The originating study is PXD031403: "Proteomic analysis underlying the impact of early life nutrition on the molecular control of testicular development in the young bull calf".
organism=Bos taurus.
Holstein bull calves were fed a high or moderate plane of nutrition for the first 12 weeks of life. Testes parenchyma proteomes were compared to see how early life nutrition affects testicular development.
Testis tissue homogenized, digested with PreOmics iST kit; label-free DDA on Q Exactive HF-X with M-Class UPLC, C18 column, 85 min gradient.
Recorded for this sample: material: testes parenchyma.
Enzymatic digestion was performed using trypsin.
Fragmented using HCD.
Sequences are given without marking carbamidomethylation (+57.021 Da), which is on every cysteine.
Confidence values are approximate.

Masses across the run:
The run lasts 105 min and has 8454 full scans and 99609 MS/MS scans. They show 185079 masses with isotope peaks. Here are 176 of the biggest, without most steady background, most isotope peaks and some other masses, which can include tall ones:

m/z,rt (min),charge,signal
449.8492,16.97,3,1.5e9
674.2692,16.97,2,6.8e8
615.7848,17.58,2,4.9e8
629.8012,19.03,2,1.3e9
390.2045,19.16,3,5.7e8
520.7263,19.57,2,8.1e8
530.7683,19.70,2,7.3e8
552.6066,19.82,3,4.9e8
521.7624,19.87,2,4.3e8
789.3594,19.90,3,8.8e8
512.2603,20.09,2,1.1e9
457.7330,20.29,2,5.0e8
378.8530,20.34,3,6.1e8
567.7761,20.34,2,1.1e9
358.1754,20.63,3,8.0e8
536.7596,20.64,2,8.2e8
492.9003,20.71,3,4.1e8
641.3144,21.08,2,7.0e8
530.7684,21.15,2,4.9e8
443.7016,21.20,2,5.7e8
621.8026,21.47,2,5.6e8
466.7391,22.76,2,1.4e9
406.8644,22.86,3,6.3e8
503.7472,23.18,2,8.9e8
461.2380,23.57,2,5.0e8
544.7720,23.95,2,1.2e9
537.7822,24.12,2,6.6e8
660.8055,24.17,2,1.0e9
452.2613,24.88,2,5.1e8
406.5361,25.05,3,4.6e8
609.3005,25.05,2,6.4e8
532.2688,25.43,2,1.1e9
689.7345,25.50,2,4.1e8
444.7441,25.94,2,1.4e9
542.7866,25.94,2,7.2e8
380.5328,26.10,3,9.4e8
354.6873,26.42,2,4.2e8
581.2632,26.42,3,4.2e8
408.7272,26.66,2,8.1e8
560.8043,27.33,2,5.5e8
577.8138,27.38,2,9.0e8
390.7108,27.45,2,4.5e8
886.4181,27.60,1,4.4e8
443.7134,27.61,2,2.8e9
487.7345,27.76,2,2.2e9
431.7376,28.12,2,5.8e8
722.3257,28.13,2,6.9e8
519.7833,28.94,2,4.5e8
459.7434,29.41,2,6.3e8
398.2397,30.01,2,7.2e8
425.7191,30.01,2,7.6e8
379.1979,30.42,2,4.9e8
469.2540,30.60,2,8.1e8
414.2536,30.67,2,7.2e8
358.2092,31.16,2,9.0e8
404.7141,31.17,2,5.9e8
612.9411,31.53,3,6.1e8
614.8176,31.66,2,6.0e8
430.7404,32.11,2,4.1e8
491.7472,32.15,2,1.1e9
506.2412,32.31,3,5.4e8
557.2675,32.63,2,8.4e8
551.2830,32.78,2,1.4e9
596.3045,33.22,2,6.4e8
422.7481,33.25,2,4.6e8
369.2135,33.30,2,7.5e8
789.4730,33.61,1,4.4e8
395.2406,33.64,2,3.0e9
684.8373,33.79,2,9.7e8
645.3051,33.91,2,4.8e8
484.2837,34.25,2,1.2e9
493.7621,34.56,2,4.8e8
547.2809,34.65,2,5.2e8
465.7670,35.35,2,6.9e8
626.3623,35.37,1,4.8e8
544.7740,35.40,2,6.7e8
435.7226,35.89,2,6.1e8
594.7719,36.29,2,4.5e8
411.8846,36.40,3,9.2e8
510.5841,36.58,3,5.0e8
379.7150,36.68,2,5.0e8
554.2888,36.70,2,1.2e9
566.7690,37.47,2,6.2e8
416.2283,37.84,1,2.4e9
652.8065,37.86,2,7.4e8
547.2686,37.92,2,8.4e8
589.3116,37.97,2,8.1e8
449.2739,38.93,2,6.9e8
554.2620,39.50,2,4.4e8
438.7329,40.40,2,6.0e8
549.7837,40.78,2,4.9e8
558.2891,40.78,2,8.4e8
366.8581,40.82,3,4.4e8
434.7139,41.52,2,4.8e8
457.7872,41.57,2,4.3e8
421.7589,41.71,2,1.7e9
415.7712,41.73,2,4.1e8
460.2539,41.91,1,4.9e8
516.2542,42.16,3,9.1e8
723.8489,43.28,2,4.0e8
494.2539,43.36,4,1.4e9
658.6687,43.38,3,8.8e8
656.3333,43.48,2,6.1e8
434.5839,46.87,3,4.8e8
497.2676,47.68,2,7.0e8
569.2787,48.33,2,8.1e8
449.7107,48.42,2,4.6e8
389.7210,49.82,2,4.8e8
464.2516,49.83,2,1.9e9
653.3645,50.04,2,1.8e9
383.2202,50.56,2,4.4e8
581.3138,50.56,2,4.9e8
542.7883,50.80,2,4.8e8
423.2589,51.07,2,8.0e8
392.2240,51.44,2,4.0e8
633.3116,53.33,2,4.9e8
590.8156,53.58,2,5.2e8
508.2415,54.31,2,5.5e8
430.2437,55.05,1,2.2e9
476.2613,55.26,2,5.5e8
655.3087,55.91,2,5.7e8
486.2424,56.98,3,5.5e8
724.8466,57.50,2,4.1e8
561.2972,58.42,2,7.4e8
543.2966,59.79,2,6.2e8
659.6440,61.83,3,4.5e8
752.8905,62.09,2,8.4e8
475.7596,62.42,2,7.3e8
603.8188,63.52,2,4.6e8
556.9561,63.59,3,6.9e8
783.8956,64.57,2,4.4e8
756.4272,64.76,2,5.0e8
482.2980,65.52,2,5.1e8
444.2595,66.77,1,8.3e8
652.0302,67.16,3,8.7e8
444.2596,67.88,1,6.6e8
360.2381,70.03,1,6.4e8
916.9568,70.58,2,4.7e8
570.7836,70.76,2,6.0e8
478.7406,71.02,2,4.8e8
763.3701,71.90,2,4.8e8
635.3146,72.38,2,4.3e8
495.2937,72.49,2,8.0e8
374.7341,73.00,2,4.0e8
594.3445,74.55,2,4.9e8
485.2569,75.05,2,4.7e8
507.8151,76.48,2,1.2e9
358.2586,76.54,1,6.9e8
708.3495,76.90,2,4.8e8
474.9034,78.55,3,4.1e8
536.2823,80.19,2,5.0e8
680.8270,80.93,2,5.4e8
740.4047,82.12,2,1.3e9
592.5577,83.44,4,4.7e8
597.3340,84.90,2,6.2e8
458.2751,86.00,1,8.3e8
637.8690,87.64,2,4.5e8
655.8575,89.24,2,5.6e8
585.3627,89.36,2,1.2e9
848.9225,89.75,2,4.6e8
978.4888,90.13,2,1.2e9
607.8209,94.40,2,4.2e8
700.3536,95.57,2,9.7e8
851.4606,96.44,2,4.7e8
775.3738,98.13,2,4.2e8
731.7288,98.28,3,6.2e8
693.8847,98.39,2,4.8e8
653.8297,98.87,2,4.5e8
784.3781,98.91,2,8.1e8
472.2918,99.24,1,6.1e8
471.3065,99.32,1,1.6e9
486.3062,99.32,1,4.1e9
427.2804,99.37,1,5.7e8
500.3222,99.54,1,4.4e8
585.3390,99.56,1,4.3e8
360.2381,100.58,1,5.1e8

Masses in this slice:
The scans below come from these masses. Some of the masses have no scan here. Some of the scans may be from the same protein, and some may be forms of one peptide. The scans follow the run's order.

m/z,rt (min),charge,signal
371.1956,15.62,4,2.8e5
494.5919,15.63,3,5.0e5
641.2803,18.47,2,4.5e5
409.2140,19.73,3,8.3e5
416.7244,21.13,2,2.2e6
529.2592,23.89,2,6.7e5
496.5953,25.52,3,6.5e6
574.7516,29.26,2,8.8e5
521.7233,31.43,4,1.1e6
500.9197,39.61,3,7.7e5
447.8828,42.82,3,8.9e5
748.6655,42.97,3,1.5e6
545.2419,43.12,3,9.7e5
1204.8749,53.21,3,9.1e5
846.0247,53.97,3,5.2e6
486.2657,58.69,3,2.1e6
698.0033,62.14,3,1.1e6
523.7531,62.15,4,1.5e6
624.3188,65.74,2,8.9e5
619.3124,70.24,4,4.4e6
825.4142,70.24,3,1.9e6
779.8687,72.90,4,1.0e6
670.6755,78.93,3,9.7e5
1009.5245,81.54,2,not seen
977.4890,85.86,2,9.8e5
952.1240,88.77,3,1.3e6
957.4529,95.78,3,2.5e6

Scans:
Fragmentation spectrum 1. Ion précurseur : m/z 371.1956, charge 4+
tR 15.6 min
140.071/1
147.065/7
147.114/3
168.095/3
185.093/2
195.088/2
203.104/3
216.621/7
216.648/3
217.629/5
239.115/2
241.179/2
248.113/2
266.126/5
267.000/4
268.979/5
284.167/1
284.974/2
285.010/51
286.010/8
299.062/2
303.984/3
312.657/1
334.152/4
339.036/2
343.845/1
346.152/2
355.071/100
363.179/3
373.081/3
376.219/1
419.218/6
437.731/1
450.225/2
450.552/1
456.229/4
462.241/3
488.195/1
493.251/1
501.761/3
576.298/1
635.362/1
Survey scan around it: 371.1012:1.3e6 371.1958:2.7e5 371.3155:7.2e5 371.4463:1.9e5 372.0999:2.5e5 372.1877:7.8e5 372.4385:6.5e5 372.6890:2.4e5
Top candidate: GHAPVEQQHITHK (probable, 90%)
From: VWFA and cache domain-containing protein 1 (CACHD1, F1N4N7)
Peak identities:
  147.11 y_1
  195.09 b_2
  248.11 b_3-H2O
  266.13 b_3
  284.17 y_2
  363.18 b_4
  437.73 y_7-NH3 2+
  462.24 b_5
  501.76 y_8-H2O 2+
  635.36 y_5

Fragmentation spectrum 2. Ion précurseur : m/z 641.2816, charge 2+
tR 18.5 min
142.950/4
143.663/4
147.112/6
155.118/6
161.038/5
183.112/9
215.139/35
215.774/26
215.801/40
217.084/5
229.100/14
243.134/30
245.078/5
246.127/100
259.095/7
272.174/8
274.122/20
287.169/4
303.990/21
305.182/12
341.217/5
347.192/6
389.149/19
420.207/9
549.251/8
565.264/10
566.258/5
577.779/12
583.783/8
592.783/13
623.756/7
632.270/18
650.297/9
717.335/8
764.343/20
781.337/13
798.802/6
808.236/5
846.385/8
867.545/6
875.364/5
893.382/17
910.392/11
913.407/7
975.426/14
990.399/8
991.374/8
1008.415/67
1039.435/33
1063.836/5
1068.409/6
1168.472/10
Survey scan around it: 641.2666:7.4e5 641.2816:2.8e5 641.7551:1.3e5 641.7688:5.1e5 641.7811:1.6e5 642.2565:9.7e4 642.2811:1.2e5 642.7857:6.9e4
Top candidate: IEEESEAM[Oxidation]AEK (secure, 99%)
From: VPS37C subunit of ESCRT-I (VPS37C, A0AAA9SNZ0)
Peak identities:
  147.11 y_1
  215.14 a_2
  243.13 b_2
  347.19 y_3
  565.26 y_5
  632.27 parent-H2O 2+
  781.34 y_7
  846.39 y_8-CH4SO
  910.39 y_8
  975.43 y_9-CH4SO
  1039.44 y_9
  1168.47 y_10

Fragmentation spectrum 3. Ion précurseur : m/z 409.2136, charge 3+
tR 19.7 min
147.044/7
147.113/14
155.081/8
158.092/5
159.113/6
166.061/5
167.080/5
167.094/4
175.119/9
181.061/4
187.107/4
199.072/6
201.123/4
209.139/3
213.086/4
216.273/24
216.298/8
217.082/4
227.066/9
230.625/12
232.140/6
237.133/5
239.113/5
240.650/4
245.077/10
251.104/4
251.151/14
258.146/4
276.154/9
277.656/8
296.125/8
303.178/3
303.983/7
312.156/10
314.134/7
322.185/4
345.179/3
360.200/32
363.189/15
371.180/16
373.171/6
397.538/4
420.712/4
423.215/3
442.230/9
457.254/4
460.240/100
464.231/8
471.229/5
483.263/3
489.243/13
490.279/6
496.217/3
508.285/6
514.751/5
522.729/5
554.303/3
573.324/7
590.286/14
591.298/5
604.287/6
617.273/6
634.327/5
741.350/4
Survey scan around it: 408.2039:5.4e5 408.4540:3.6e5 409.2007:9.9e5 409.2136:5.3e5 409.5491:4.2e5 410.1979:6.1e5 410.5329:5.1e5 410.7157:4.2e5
Top candidate: LHASVQTEGAGR (secure, 99%)
From: DNA excision repair protein ERCC-5 (ERCC5, Q3B7N6)
Peak identities:
  158.09 y_1-NH3
  175.12 y_1
  232.14 y_2
  251.15 b_2
  258.15 internal ASV
  303.18 y_3
  322.19 b_3
  360.20 y_4
  471.23 y_5-H2O
  489.24 y_5
  490.28 b_5-H2O
  508.29 b_5
  590.29 y_6

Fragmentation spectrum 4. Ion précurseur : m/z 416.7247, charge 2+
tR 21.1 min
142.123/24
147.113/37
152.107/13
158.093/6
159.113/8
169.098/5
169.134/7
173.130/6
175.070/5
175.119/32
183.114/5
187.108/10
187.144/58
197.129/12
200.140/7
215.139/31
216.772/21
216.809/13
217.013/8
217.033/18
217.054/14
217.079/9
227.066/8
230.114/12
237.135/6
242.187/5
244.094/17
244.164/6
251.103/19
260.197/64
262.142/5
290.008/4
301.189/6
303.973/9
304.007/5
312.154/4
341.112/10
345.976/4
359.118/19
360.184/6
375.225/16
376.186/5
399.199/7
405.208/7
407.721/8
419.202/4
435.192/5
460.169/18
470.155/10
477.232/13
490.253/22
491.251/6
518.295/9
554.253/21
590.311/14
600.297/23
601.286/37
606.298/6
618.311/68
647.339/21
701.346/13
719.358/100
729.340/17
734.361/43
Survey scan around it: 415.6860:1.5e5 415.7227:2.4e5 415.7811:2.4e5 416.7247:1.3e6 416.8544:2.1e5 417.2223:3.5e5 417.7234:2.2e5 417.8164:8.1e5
Top candidate: LTQDDIK (secure, 99%)
From: tRNA (adenine(58)-N(1))-methyltransferase non-catalytic subunit TRM6 (TRMT6, Q2T9V5)
Peak identities:
  147.11 y_1
  187.14 a_2
  197.13 b_2-H2O
  215.14 b_2
  230.11 internal TQ
  242.19 y_2-H2O
  244.09 internal QD
  260.20 y_2
  359.12 internal QDD
  360.18 y_6 2+
  375.23 y_3
  407.72 parent-H2O 2+
  460.17 internal TQDD
  490.25 y_4
  600.30 y_5-H2O
  601.29 y_5-NH3
  618.31 y_5
  701.35 y_6-H2O
  719.36 y_6

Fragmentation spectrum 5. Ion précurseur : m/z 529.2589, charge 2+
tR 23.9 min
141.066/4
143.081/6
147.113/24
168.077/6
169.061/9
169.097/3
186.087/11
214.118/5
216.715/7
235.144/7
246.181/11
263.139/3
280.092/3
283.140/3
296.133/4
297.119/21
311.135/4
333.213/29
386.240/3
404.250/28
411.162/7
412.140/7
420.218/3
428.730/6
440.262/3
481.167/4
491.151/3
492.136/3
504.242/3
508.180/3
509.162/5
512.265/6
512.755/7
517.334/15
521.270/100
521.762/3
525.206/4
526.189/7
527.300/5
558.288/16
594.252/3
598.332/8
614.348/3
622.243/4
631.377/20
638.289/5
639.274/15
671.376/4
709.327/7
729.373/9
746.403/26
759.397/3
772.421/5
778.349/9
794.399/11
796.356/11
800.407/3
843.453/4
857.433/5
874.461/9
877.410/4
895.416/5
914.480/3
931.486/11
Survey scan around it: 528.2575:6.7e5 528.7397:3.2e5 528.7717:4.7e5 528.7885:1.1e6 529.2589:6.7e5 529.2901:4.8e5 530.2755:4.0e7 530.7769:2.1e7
Top candidate: EGAAMASPAPR (probable, 90%)
From: Tankyrase 1 binding protein 1 (TNKS1BP1, A0A3Q1N4H7)
Peak identities:
  169.06 b_2-H2O
  311.14 b_4-H2O
  440.26 y_4
  527.30 y_5
  598.33 y_6
  729.37 y_7
  800.41 y_8

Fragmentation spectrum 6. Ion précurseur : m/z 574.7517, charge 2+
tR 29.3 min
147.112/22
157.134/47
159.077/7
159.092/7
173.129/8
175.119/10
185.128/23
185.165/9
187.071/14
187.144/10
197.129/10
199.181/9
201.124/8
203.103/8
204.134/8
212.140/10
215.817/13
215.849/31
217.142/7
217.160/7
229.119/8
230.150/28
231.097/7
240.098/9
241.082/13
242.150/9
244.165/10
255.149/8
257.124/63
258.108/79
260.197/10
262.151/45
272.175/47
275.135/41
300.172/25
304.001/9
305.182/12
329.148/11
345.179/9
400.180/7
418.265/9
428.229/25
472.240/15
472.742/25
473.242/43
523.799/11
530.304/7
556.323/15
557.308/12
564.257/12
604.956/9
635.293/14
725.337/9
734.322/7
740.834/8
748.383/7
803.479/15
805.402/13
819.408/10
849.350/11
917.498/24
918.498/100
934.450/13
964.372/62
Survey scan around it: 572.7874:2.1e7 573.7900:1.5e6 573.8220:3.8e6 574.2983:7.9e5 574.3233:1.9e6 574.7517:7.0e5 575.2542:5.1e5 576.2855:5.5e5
Top candidate: ALDDDDEDLK (secure, 99%)
From: DNA excision repair protein ERCC-5 (ERCC5, Q3B7N6)
Peak identities:
  147.11 y_1
  157.13 a_2
  185.13 b_2
  260.20 y_2
  734.32 y_6
  849.35 y_7
  964.37 y_8

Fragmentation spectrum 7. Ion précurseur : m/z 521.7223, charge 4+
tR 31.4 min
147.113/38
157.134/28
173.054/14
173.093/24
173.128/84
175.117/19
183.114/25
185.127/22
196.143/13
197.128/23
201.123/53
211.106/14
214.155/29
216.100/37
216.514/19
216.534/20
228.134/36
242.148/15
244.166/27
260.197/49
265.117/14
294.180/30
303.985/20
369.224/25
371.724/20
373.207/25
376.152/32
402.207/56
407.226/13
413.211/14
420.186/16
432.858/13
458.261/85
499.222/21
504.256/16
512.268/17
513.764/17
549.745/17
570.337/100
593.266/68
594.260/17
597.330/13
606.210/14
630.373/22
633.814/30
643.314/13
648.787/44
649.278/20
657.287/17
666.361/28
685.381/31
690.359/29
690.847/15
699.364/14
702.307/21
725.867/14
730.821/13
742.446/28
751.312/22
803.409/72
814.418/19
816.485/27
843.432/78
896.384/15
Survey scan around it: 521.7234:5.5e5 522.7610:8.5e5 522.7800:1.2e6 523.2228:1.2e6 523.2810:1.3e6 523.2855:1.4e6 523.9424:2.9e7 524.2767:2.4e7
Top candidate: YGDGGSSFQSTTGHCVHMR (probable, 90%)
From: Heterogeneous nuclear ribonucleoprotein H2 (HNRNPH2, Q3SZF3)
Peak identities:
  175.12 y_1
  420.19 y_6 2+
  499.22 y_8 2+
  549.75 y_9 2+
  593.27 y_10 2+
  606.21 b_7-H2O
  657.29 y_11 2+
  702.31 y_5
  730.82 y_12 2+
  896.38 y_7

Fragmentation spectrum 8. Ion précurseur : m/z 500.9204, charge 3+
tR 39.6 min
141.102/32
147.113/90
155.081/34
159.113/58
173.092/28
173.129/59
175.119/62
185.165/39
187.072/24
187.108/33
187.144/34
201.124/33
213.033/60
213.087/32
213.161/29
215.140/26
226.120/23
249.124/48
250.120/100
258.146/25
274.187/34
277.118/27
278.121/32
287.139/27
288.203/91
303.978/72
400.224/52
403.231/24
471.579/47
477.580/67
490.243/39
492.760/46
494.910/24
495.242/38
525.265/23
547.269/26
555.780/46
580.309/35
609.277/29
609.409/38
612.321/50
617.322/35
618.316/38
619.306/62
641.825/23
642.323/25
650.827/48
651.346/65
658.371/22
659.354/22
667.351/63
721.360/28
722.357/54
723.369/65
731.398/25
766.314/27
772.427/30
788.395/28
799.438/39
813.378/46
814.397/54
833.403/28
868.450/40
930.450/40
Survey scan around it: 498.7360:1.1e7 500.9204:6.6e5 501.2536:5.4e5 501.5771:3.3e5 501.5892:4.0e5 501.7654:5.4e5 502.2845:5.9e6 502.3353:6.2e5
Top candidate: NYLNQHIENVEK (probable, 90%)
From: DNA excision repair protein ERCC-5 (ERCC5, Q3B7N6)
Peak identities:
  147.11 y_1
  250.12 a_2
  258.15 y_2-H2O
  490.24 y_8-NH3 2+
  494.91 parent-H2O 3+
  495.24 parent-NH3 3+
  547.27 y_9-NH3 2+
  555.78 y_9 2+
  612.32 y_10 2+
  618.32 y_5
  731.40 y_6
  868.45 y_7
Likely interfering peptide: QASFHPDVSEEVR (3+), giving y_1 175.12, y_2 274.19, y_3 403.23, y_5 619.31, y_7 833.40, y_8 930.45

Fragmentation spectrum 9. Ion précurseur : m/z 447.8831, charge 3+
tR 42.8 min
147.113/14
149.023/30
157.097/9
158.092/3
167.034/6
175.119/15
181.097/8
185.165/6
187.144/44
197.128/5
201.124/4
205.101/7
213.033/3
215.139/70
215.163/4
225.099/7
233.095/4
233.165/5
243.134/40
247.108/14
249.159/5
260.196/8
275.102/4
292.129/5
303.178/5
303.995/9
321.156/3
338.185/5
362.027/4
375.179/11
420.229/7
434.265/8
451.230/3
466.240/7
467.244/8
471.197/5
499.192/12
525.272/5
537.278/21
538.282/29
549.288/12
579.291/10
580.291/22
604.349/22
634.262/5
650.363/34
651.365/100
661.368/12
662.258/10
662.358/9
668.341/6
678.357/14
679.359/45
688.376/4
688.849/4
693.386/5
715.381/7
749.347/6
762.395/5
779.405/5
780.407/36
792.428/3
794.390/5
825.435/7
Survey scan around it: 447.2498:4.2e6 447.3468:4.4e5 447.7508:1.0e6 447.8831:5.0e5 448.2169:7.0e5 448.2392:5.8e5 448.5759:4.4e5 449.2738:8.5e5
Top candidate: EYSHYLDSSLK (probable, 90%)
From: DNA polymerase iota (POLI, Q4VE16)
Peak identities:
  147.11 y_1
  260.20 y_2
  275.10 b_2-H2O
  434.27 y_4
  499.19 b_4-H2O
  525.27 y_9 2+
  549.29 y_5
  662.26 b_5-H2O
  825.44 y_7

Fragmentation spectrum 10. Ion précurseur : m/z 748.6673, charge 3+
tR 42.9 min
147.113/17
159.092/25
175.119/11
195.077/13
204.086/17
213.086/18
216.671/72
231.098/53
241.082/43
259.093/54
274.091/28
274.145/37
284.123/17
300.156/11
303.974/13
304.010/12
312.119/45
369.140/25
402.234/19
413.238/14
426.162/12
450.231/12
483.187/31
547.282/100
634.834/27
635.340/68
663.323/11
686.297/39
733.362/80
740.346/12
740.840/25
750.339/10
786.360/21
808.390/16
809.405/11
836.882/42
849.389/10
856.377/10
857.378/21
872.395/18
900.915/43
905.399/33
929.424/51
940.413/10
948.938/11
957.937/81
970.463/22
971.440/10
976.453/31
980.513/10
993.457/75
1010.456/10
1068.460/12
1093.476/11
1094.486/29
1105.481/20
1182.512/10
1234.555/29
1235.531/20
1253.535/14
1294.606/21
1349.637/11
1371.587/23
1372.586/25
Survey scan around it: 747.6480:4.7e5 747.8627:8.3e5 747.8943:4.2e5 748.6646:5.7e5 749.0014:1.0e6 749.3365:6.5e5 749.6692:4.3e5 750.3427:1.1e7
Top candidate: EEAGGGATSIHEEAGDWPSSTR (secure, 99%)
From: Tankyrase 1 binding protein 1 (TNKS1BP1, A0A3Q1N4H7)
Peak identities:
  159.09 imm(W)
  175.12 y_1
  231.10 a_2
  241.08 b_2-H2O
  259.09 b_2
  274.15 y_5 2+
  312.12 b_3-H2O
  369.14 b_4-H2O
  426.16 b_5-H2O
  450.23 y_4
  483.19 b_6-H2O
  547.28 y_5
  686.30 y_12 2+
  733.36 y_6
  786.36 y_14 2+
  836.88 y_15 2+
  872.40 y_16 2+
  900.92 y_17 2+
  905.40 y_8
  929.42 y_18 2+
  948.94 y_19-H2O 2+
  957.94 y_19 2+
  976.45 y_9
  993.46 y_20 2+
  1010.46 b_11
  1105.48 y_10
  1234.56 y_11
  1371.59 y_12
  1372.59 y_12 13C

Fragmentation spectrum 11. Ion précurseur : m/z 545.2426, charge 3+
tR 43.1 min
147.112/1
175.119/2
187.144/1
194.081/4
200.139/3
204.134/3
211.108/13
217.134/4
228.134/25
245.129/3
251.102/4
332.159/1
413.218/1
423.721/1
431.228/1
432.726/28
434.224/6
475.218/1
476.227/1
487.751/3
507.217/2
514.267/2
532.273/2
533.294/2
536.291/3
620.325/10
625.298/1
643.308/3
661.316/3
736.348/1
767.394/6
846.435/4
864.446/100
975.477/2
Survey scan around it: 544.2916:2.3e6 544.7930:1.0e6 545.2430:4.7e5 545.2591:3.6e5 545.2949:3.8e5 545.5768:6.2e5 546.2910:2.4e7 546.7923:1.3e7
Top candidate: DYQTLPDGHMPGM[Oxidation]R (uncertain, 55%); or another sequence or form (uncertain, 45%)
From: Actin binding LIM protein 1 (ABLIM1, A0A3Q1MQ81), if the peptide is right
Peak identities:
  175.12 y_1
  251.10 a_2
  475.22 y_9-CH4SO 2+
  476.23 y_4
  507.22 y_9 2+

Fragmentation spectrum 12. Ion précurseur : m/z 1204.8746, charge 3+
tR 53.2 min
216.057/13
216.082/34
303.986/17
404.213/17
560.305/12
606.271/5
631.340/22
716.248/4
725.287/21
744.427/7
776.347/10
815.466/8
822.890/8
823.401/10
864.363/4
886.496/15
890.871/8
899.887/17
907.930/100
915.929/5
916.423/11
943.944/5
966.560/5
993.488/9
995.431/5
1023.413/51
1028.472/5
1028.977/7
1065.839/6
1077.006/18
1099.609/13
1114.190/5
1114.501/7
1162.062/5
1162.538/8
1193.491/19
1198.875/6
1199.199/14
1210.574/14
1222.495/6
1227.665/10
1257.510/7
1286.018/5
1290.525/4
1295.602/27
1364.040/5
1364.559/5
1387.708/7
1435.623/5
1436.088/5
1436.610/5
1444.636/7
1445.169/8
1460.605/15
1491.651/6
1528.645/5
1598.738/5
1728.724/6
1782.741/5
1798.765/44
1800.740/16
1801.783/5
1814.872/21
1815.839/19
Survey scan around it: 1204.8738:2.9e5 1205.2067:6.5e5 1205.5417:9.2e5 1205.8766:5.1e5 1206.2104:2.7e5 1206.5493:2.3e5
Top candidate: GSEGSP[Oxidation]GHP[Oxidation]GQP[Oxidation]GPP[Oxidation]GPP[Oxidation]GAP[Oxidation]GPCCGAGGVAAIAGVGAEK (outside chance, 35%); or another sequence or form (favoured, 65%)
From: Collagen type III alpha 1 chain (COL3A1, Q08E14), if the peptide is right
Peak identities:
  404.21 y_4
  560.31 y_6
  631.34 y_7
  725.29 b_8
  744.43 y_8
  815.47 y_9
  822.89 y_18 2+
  864.36 b_19 2+
  886.50 y_10
  890.87 b_20-H2O 2+
  899.89 b_20 2+
  907.93 y_20 2+
  1023.41 b_11
  1028.47 y_23 2+
  1028.98 y_23 2+ 13C
  1077.01 y_24 2+
  1099.61 y_13
  1162.06 y_26 2+
  1193.49 b_13
  1198.88 parent-H2O 3+
  1199.20 parent-NH3 3+
  1210.57 y_27 2+
  1227.67 y_15
  1257.51 b_27 2+
  1286.02 b_28 2+
  1290.53 b_14
  1295.60 y_29 2+
  1364.04 b_30 2+
  1387.71 y_16
  1460.61 b_16
  1491.65 b_33 2+
  1798.77 b_20
  1814.87 y_20

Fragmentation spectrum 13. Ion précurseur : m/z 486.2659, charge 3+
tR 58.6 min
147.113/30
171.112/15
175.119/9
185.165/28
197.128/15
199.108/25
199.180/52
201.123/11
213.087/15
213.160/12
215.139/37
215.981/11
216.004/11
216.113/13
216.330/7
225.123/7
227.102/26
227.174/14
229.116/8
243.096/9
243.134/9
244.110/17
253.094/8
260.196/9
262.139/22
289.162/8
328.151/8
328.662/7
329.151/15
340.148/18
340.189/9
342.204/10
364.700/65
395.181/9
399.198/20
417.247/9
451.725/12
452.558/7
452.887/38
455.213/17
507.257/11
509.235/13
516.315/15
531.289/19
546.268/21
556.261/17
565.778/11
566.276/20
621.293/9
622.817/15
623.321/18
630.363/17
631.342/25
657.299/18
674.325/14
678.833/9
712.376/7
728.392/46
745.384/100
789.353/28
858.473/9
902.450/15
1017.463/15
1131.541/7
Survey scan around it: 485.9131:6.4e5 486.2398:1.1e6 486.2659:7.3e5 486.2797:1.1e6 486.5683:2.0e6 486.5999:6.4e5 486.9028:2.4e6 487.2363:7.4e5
Top candidate: IVIAGNHELTFDK (probable, 90%)
From: Metallophosphoesterase MPPED2 (MPPED2, A5PJ77)
Peak identities:
  147.11 y_1
  185.17 a_2
  213.16 b_2
  262.14 y_2
  566.28 y_10 2+
  622.82 y_11 2+
  623.32 y_11 2+ 13C
  1131.54 y_10
Likely interfering peptide: ELPDVLER (2+), giving y_1 175.12, b_2 243.13, y_3 417.25, b_4 455.21, y_4 516.32, y_5 631.34, y_6 728.39

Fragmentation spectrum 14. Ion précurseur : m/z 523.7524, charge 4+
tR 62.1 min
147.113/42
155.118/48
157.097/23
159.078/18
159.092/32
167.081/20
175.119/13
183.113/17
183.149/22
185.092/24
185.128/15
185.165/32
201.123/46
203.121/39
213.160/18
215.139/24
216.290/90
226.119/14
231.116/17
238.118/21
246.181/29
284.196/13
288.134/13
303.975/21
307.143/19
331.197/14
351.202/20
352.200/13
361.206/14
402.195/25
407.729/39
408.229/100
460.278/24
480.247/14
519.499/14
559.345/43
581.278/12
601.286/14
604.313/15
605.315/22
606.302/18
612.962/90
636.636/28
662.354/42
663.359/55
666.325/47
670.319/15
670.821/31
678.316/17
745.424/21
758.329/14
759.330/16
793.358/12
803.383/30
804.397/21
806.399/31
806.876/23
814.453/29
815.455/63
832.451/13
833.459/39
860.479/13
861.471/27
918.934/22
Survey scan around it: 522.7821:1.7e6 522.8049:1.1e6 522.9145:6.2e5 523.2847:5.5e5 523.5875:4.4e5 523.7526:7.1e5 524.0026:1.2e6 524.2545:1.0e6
Top candidate: PSAPQSHEVDLQHWEFGK (probable, 90%)
From: Tankyrase 1 binding protein 1 (TNKS1BP1, A0A3Q1N4H7)
Peak identities:
  147.11 y_1
  157.10 a_2
  159.09 imm(W)
  167.08 b_2-H2O
  185.09 b_2
  238.12 b_3-H2O
  351.20 y_3
  402.20 y_6 2+
  480.25 y_4
  519.50 parent-NH3 4+
  581.28 b_11 2+
  612.96 y_15 3+
  636.64 y_16 3+
  666.33 y_5
  678.32 internal PQSHEV
  803.38 y_6
  806.88 b_14 2+
  918.93 y_15 2+

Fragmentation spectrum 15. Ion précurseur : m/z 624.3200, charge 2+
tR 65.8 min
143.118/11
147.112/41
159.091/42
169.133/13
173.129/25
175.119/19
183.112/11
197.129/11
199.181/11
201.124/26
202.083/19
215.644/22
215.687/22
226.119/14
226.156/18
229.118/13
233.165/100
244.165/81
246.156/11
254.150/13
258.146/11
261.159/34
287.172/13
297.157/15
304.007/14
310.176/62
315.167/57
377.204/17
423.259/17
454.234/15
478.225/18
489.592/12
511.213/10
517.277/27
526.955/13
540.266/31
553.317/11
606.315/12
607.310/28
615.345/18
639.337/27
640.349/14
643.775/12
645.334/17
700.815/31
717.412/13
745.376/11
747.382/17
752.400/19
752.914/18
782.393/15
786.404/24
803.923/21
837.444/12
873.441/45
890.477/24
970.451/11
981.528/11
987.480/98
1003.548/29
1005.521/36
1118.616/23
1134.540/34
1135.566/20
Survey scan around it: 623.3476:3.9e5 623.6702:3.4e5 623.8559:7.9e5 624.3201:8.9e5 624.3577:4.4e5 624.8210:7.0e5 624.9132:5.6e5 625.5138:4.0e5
Top candidate: IFNSFVYTEK (secure, 99%)
From: VWFA and cache domain-containing protein 1 (CACHD1, F1N4N7)
Peak identities:
  147.11 y_1
  233.17 a_2
  258.15 y_2-H2O
  261.16 b_2
  377.20 y_3
  540.27 y_4
  639.34 y_5
  786.40 y_6
  873.44 y_7
  970.45 y_8-NH3
  987.48 y_8
  1134.54 y_9

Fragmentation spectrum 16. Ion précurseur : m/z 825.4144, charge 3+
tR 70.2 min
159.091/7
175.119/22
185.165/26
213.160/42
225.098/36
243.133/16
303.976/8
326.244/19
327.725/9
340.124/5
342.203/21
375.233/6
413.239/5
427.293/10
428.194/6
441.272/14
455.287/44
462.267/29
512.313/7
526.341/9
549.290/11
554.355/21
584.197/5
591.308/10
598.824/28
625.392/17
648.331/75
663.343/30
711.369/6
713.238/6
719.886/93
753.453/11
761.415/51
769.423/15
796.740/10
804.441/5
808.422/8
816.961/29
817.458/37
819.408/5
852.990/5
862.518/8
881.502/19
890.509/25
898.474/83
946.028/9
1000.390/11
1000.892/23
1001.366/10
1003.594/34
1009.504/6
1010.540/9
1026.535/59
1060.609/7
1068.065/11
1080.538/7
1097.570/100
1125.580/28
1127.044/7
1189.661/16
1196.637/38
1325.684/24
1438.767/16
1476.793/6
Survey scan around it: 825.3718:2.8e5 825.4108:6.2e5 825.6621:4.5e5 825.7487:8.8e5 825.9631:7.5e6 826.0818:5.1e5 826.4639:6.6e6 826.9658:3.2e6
Top candidate: SHDDEEGAGNPLILEQDRPLLR (probable, 90%)
From: Rho GTPase-activating protein 36 (ARHGAP36, A7MB27)
Peak identities:
  175.12 y_1
  225.10 b_2
  327.73 y_5 2+
  340.12 b_3
  584.20 b_5
  713.24 b_6
  819.41 parent-H2O 3+
  852.99 y_15 2+
  881.50 y_16 2+
  946.03 y_17 2+
  1010.54 y_18 2+
  1068.07 y_19 2+
  1125.58 y_20 2+
Likely interfering peptide: LVLEVAQHLGESTVR (2+), giving b_2 213.16, b_3 326.24, y_3 375.23, b_4 455.29, y_4 462.27, b_5 554.36, y_5 591.31, b_6 625.39, y_6 648.33, b_7 753.45, y_7 761.42, b_8 890.51, y_8 898.47, b_9 1003.59, y_9 1026.54, b_10 1060.61, y_10 1097.57, b_11 1189.66, y_11 1196.64, y_12 1325.68, y_13 1438.77

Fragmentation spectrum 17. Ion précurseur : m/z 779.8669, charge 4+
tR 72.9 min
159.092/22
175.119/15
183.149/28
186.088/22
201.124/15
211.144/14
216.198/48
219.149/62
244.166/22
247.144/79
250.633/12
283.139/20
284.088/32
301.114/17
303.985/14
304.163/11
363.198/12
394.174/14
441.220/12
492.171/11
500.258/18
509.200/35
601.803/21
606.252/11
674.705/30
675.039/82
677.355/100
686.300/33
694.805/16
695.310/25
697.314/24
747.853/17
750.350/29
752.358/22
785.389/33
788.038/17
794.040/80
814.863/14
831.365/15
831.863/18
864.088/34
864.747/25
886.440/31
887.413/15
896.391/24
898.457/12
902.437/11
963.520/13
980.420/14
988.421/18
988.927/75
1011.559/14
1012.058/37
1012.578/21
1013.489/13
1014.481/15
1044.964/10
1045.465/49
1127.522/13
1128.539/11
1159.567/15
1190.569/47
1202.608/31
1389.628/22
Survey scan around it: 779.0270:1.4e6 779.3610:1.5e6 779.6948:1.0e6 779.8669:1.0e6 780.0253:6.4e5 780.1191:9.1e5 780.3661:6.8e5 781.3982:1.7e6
Top candidate: EPGQDPLPSWRPQPDGEASWTDAVHSTR (probable, 90%)
From: Tankyrase 1 binding protein 1 (TNKS1BP1, A0A3Q1N4H7)
Peak identities:
  159.09 imm(W)
  175.12 y_1
  250.63 y_4 2+
  283.14 internal PGQ
  301.11 internal GQD
  363.20 y_3
  394.17 b_4-H2O
  500.26 y_4
  509.20 b_5-H2O
  606.25 b_6-H2O
  785.39 y_7
  794.04 y_21 3+
  814.86 y_15 2+
  864.09 y_23 3+
  886.44 y_8
  902.44 y_24 3+
  1159.57 y_10
  1190.57 y_21 2+
Likely interfering peptide: VFIGQECIGGCTDLVNMHER (3+), giving b_2 247.14, y_2 304.16, y_3 441.22, y_5 686.30, y_7 898.46, y_8 1013.49

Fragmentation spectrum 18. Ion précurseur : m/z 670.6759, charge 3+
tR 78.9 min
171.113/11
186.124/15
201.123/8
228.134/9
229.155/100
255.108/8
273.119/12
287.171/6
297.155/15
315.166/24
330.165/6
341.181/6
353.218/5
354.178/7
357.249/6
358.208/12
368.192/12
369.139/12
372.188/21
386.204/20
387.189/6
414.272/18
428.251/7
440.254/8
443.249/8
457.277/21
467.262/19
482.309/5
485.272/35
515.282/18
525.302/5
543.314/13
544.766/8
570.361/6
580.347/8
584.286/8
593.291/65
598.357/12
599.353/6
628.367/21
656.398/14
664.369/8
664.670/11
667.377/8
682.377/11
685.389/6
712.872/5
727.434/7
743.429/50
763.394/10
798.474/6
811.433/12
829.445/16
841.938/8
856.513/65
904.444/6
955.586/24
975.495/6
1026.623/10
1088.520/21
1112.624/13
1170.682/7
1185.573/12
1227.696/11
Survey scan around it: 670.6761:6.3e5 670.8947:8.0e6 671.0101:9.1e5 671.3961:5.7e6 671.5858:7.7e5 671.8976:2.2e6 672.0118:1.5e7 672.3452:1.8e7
Top candidate: QEQVTAAVAHALEQQMQK (uncertain, 60%); or another sequence or form (uncertain, 40%)
From: Calcium homeostasis endoplasmic reticulum protein (CHERP, A8E648), if the peptide is right
Peak identities:
  369.14 b_3-NH3
  387.19 y_6-H2O 2+
  664.67 parent-H2O 3+
  712.87 y_13 2+
  763.39 y_14 2+
  904.44 y_7
  975.50 y_8
Likely interfering peptide: LGGSAVISLEGKPL (2+), giving b_2 171.11, b_3 228.13, y_2 229.16, b_4 315.17, y_3 357.25, b_5 386.20, y_4 414.27, b_6 485.27, y_5 543.31, b_7 598.36, y_6 656.40, b_8 685.39, y_7 743.43, b_9 798.47, y_8 856.51, y_9 955.59, y_10 1026.62, b_12 1112.62, y_13 1227.70

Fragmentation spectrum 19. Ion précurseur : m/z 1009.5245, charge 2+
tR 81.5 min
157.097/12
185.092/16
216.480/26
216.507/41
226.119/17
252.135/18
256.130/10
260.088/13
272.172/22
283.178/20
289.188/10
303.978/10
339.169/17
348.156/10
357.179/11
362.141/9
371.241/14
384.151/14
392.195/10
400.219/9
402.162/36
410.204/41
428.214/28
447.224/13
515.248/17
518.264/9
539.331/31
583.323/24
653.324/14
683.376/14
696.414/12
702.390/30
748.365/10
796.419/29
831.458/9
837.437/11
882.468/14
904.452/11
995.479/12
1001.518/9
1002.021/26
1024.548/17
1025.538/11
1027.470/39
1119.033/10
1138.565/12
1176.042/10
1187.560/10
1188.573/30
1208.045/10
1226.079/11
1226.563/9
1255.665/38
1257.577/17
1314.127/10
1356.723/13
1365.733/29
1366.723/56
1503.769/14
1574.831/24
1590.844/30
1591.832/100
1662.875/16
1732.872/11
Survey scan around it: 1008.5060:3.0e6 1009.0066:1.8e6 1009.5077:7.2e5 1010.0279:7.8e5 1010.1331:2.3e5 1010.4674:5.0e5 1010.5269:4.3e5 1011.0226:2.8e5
Top candidate: SPATAPQPLMAAGELPDVPR (secure, 99%)
From: Tankyrase 1 binding protein 1 (TNKS1BP1, A0A3Q1N4H7)
Peak identities:
  157.10 a_2
  185.09 b_2
  256.13 b_3
  272.17 y_2
  339.17 b_4-H2O
  357.18 b_4
  371.24 y_3
  400.22 a_5
  410.20 b_5-H2O
  428.21 b_5
  583.32 y_5
  653.32 b_7
  683.38 y_13 2+
  696.41 y_6
  882.47 y_8
  1024.55 y_10
  1138.57 y_11-NH3
  1365.73 y_13
  1590.84 y_15

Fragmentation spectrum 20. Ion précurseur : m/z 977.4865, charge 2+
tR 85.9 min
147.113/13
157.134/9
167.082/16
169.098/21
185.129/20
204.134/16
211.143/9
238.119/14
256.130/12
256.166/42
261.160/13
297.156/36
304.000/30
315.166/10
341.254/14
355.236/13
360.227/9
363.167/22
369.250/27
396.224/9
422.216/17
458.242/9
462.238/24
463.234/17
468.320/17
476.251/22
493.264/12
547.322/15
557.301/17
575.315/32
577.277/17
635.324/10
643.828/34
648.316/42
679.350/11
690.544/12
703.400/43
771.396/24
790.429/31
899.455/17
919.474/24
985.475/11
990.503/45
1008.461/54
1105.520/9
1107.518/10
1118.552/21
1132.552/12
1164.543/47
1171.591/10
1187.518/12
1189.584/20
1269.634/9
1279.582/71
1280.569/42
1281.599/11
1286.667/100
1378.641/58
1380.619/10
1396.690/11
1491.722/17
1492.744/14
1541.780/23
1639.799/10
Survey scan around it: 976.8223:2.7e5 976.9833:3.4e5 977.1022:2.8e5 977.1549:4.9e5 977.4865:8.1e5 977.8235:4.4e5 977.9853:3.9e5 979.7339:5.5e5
Top candidate: VSQFLVDGVCTVANCVGK isolated at M+1 (probable, 90%)
Peak identities:
  147.11 y_1
  169.10 b_2-H2O
  204.13 y_2
  297.16 b_3-H2O
  315.17 b_3
  360.23 internal FLV
  363.17 internal SQF
  462.24 b_4
  463.23 y_4
  476.25 internal SQFL
  547.32 a_5
  557.30 b_5-H2O
  575.32 b_5
  577.28 y_5
  648.32 y_6
  771.40 b_7-H2O
  1008.46 y_9
  1105.52 b_10
  1107.52 y_10
  1164.54 y_11
  1279.58 y_12
  1378.64 y_13
  1491.72 y_14
Likely interfering peptide: ALALVSADDFEGPTPSAPAQAESPLASTSK (3+), giving b_2 185.13, b_3 256.17, b_4 369.25, b_5 468.32, y_5 493.26, y_7 703.40, y_8 790.43, y_9 919.47, b_11 1132.55, y_13 1286.67, y_16 1541.78

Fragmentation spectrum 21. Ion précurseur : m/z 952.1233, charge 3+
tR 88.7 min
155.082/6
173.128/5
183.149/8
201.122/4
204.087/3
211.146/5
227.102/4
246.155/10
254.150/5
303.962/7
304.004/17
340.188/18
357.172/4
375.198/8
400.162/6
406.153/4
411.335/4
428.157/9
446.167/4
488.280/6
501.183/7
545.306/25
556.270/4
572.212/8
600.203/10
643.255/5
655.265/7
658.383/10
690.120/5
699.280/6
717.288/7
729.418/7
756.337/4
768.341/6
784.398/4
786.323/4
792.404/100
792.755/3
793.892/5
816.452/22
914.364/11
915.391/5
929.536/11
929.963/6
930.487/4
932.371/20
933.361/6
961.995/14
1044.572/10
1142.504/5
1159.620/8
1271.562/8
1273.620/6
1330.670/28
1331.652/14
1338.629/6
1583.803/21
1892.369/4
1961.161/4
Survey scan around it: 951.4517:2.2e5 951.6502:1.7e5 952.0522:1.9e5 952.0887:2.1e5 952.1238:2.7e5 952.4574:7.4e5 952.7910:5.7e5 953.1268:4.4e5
Top candidate: ECGVGDVSQPLEPGVGNDDLSALGLEAR (secure, 99%)
From: Tankyrase 1 binding protein 1 (TNKS1BP1, A0A3Q1N4H7)
Peak identities:
  155.08 internal PG
  173.13 internal LS-CO
  183.15 internal PL-CO
  201.12 internal LS
  211.15 internal PL
  227.10 internal EP
  246.16 y_2
  254.15 internal PGV
  340.19 internal PLE
  375.20 y_3
  428.16 b_4-H2O
  446.17 b_4
  488.28 y_4
  545.31 y_5
  600.20 b_6-H2O
  658.38 y_6
  699.28 b_7-H2O
  717.29 b_7
  729.42 y_7
  786.32 b_8-H2O
  792.40 y_16 2+
  816.45 y_8
  914.36 b_9-H2O
  929.54 y_9
  932.37 b_9
  962.00 y_19 2+
  1044.57 y_10
  1142.50 b_11
  1271.56 b_12
  1273.62 y_12
  1330.67 y_13
  1583.80 y_16

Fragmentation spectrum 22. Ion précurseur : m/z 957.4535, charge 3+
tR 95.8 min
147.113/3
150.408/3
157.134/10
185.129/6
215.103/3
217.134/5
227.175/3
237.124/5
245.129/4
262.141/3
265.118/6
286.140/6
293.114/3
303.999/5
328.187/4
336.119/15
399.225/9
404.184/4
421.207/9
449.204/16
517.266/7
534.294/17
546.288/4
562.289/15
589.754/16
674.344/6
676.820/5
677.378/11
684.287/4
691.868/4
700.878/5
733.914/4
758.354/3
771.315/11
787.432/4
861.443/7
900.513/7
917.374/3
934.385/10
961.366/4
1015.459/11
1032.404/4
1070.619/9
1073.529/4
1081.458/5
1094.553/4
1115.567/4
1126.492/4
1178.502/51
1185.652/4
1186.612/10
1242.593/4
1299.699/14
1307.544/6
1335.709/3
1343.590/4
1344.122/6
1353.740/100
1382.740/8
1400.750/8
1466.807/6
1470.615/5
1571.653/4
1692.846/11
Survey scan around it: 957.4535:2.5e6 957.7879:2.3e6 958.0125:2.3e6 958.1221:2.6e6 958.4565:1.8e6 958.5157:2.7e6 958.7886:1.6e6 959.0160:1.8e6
Top candidate: AIYDIERPDLITYEPFYSSGYDDK (secure, 99%)
From: Actin binding LIM protein 1 (ABLIM1, A0A3Q1MQ81)
Peak identities:
  147.11 y_1
  157.13 a_2
  185.13 b_2
  262.14 y_2
  336.12 internal GYD
  589.75 y_10 2+
  684.29 y_6
  691.87 b_12-H2O 2+
  700.88 b_12 2+
  771.32 y_7
  861.44 b_7
  934.39 y_8
  1073.53 b_9
  1081.46 y_9
  1178.50 y_10
  1186.61 b_10
  1299.70 b_11
  1307.54 y_11
  1382.74 b_12-H2O
  1400.75 b_12
  1470.62 y_12
  1571.65 y_13
  1692.85 b_14

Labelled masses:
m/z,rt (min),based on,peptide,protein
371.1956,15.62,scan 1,GHAPVEQQHITHK,CACHD1
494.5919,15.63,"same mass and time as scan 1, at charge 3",GHAPVEQQHITHK,CACHD1
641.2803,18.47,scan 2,IEEESEAM[Oxidation]AEK,VPS37C
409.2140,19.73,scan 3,LHASVQTEGAGR,ERCC5
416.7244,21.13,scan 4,LTQDDIK,TRMT6
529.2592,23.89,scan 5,EGAAMASPAPR,TNKS1BP1
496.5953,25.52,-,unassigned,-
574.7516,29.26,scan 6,ALDDDDEDLK,ERCC5
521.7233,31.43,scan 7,YGDGGSSFQSTTGHCVHMR,HNRNPH2
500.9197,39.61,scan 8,NYLNQHIENVEK,ERCC5
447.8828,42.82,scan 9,EYSHYLDSSLK,POLI
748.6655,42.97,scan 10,EEAGGGATSIHEEAGDWPSSTR,TNKS1BP1
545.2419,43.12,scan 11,DYQTLPDGHMPGM[Oxidation]R (uncertain),"ABLIM1, if the peptide is right"
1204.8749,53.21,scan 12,GSEGSP[Oxidation]GHP[Oxidation]GQP[Oxidation]GPP[Oxidation]GPP[Oxidation]GAP[Oxidation]GPCCGAGGVAAIAGVGAEK (only a guess),"COL3A1, if the peptide is right"
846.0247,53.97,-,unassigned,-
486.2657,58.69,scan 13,IVIAGNHELTFDK,MPPED2
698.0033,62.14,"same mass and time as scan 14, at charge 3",PSAPQSHEVDLQHWEFGK,TNKS1BP1
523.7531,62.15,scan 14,PSAPQSHEVDLQHWEFGK,TNKS1BP1
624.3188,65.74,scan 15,IFNSFVYTEK,CACHD1
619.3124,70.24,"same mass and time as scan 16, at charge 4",SHDDEEGAGNPLILEQDRPLLR,ARHGAP36
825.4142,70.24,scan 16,SHDDEEGAGNPLILEQDRPLLR,ARHGAP36
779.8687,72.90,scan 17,EPGQDPLPSWRPQPDGEASWTDAVHSTR,TNKS1BP1
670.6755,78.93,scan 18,QEQVTAAVAHALEQQMQK (uncertain),"CHERP, if the peptide is right"
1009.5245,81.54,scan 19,SPATAPQPLMAAGELPDVPR,TNKS1BP1
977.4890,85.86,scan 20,VSQFLVDGVCTVANCVGK isolated at M+1,-
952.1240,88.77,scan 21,ECGVGDVSQPLEPGVGNDDLSALGLEAR,TNKS1BP1
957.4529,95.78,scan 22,AIYDIERPDLITYEPFYSSGYDDK,ABLIM1

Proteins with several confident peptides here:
- Scans 1 and 15: 2 peptides of VWFA and cache domain-containing protein 1 (CACHD1, F1N4N7). These scans cover residues 82-91 and 872-884 of its 1288 residues.
- Scans 3, 6 and 8: 3 peptides of DNA excision repair protein ERCC-5 (ERCC5, Q3B7N6). These scans cover residues 241-252 and 394-415 of its 1201 residues.
- Scans 5, 10, 14, 17, 19 and 21: 6 peptides of Tankyrase 1 binding protein 1 (TNKS1BP1, A0A3Q1N4H7). These scans cover residues 8-18, 376-395, 620-641, 932-949, 1421-1448 and 1555-1582 of its 1774 residues.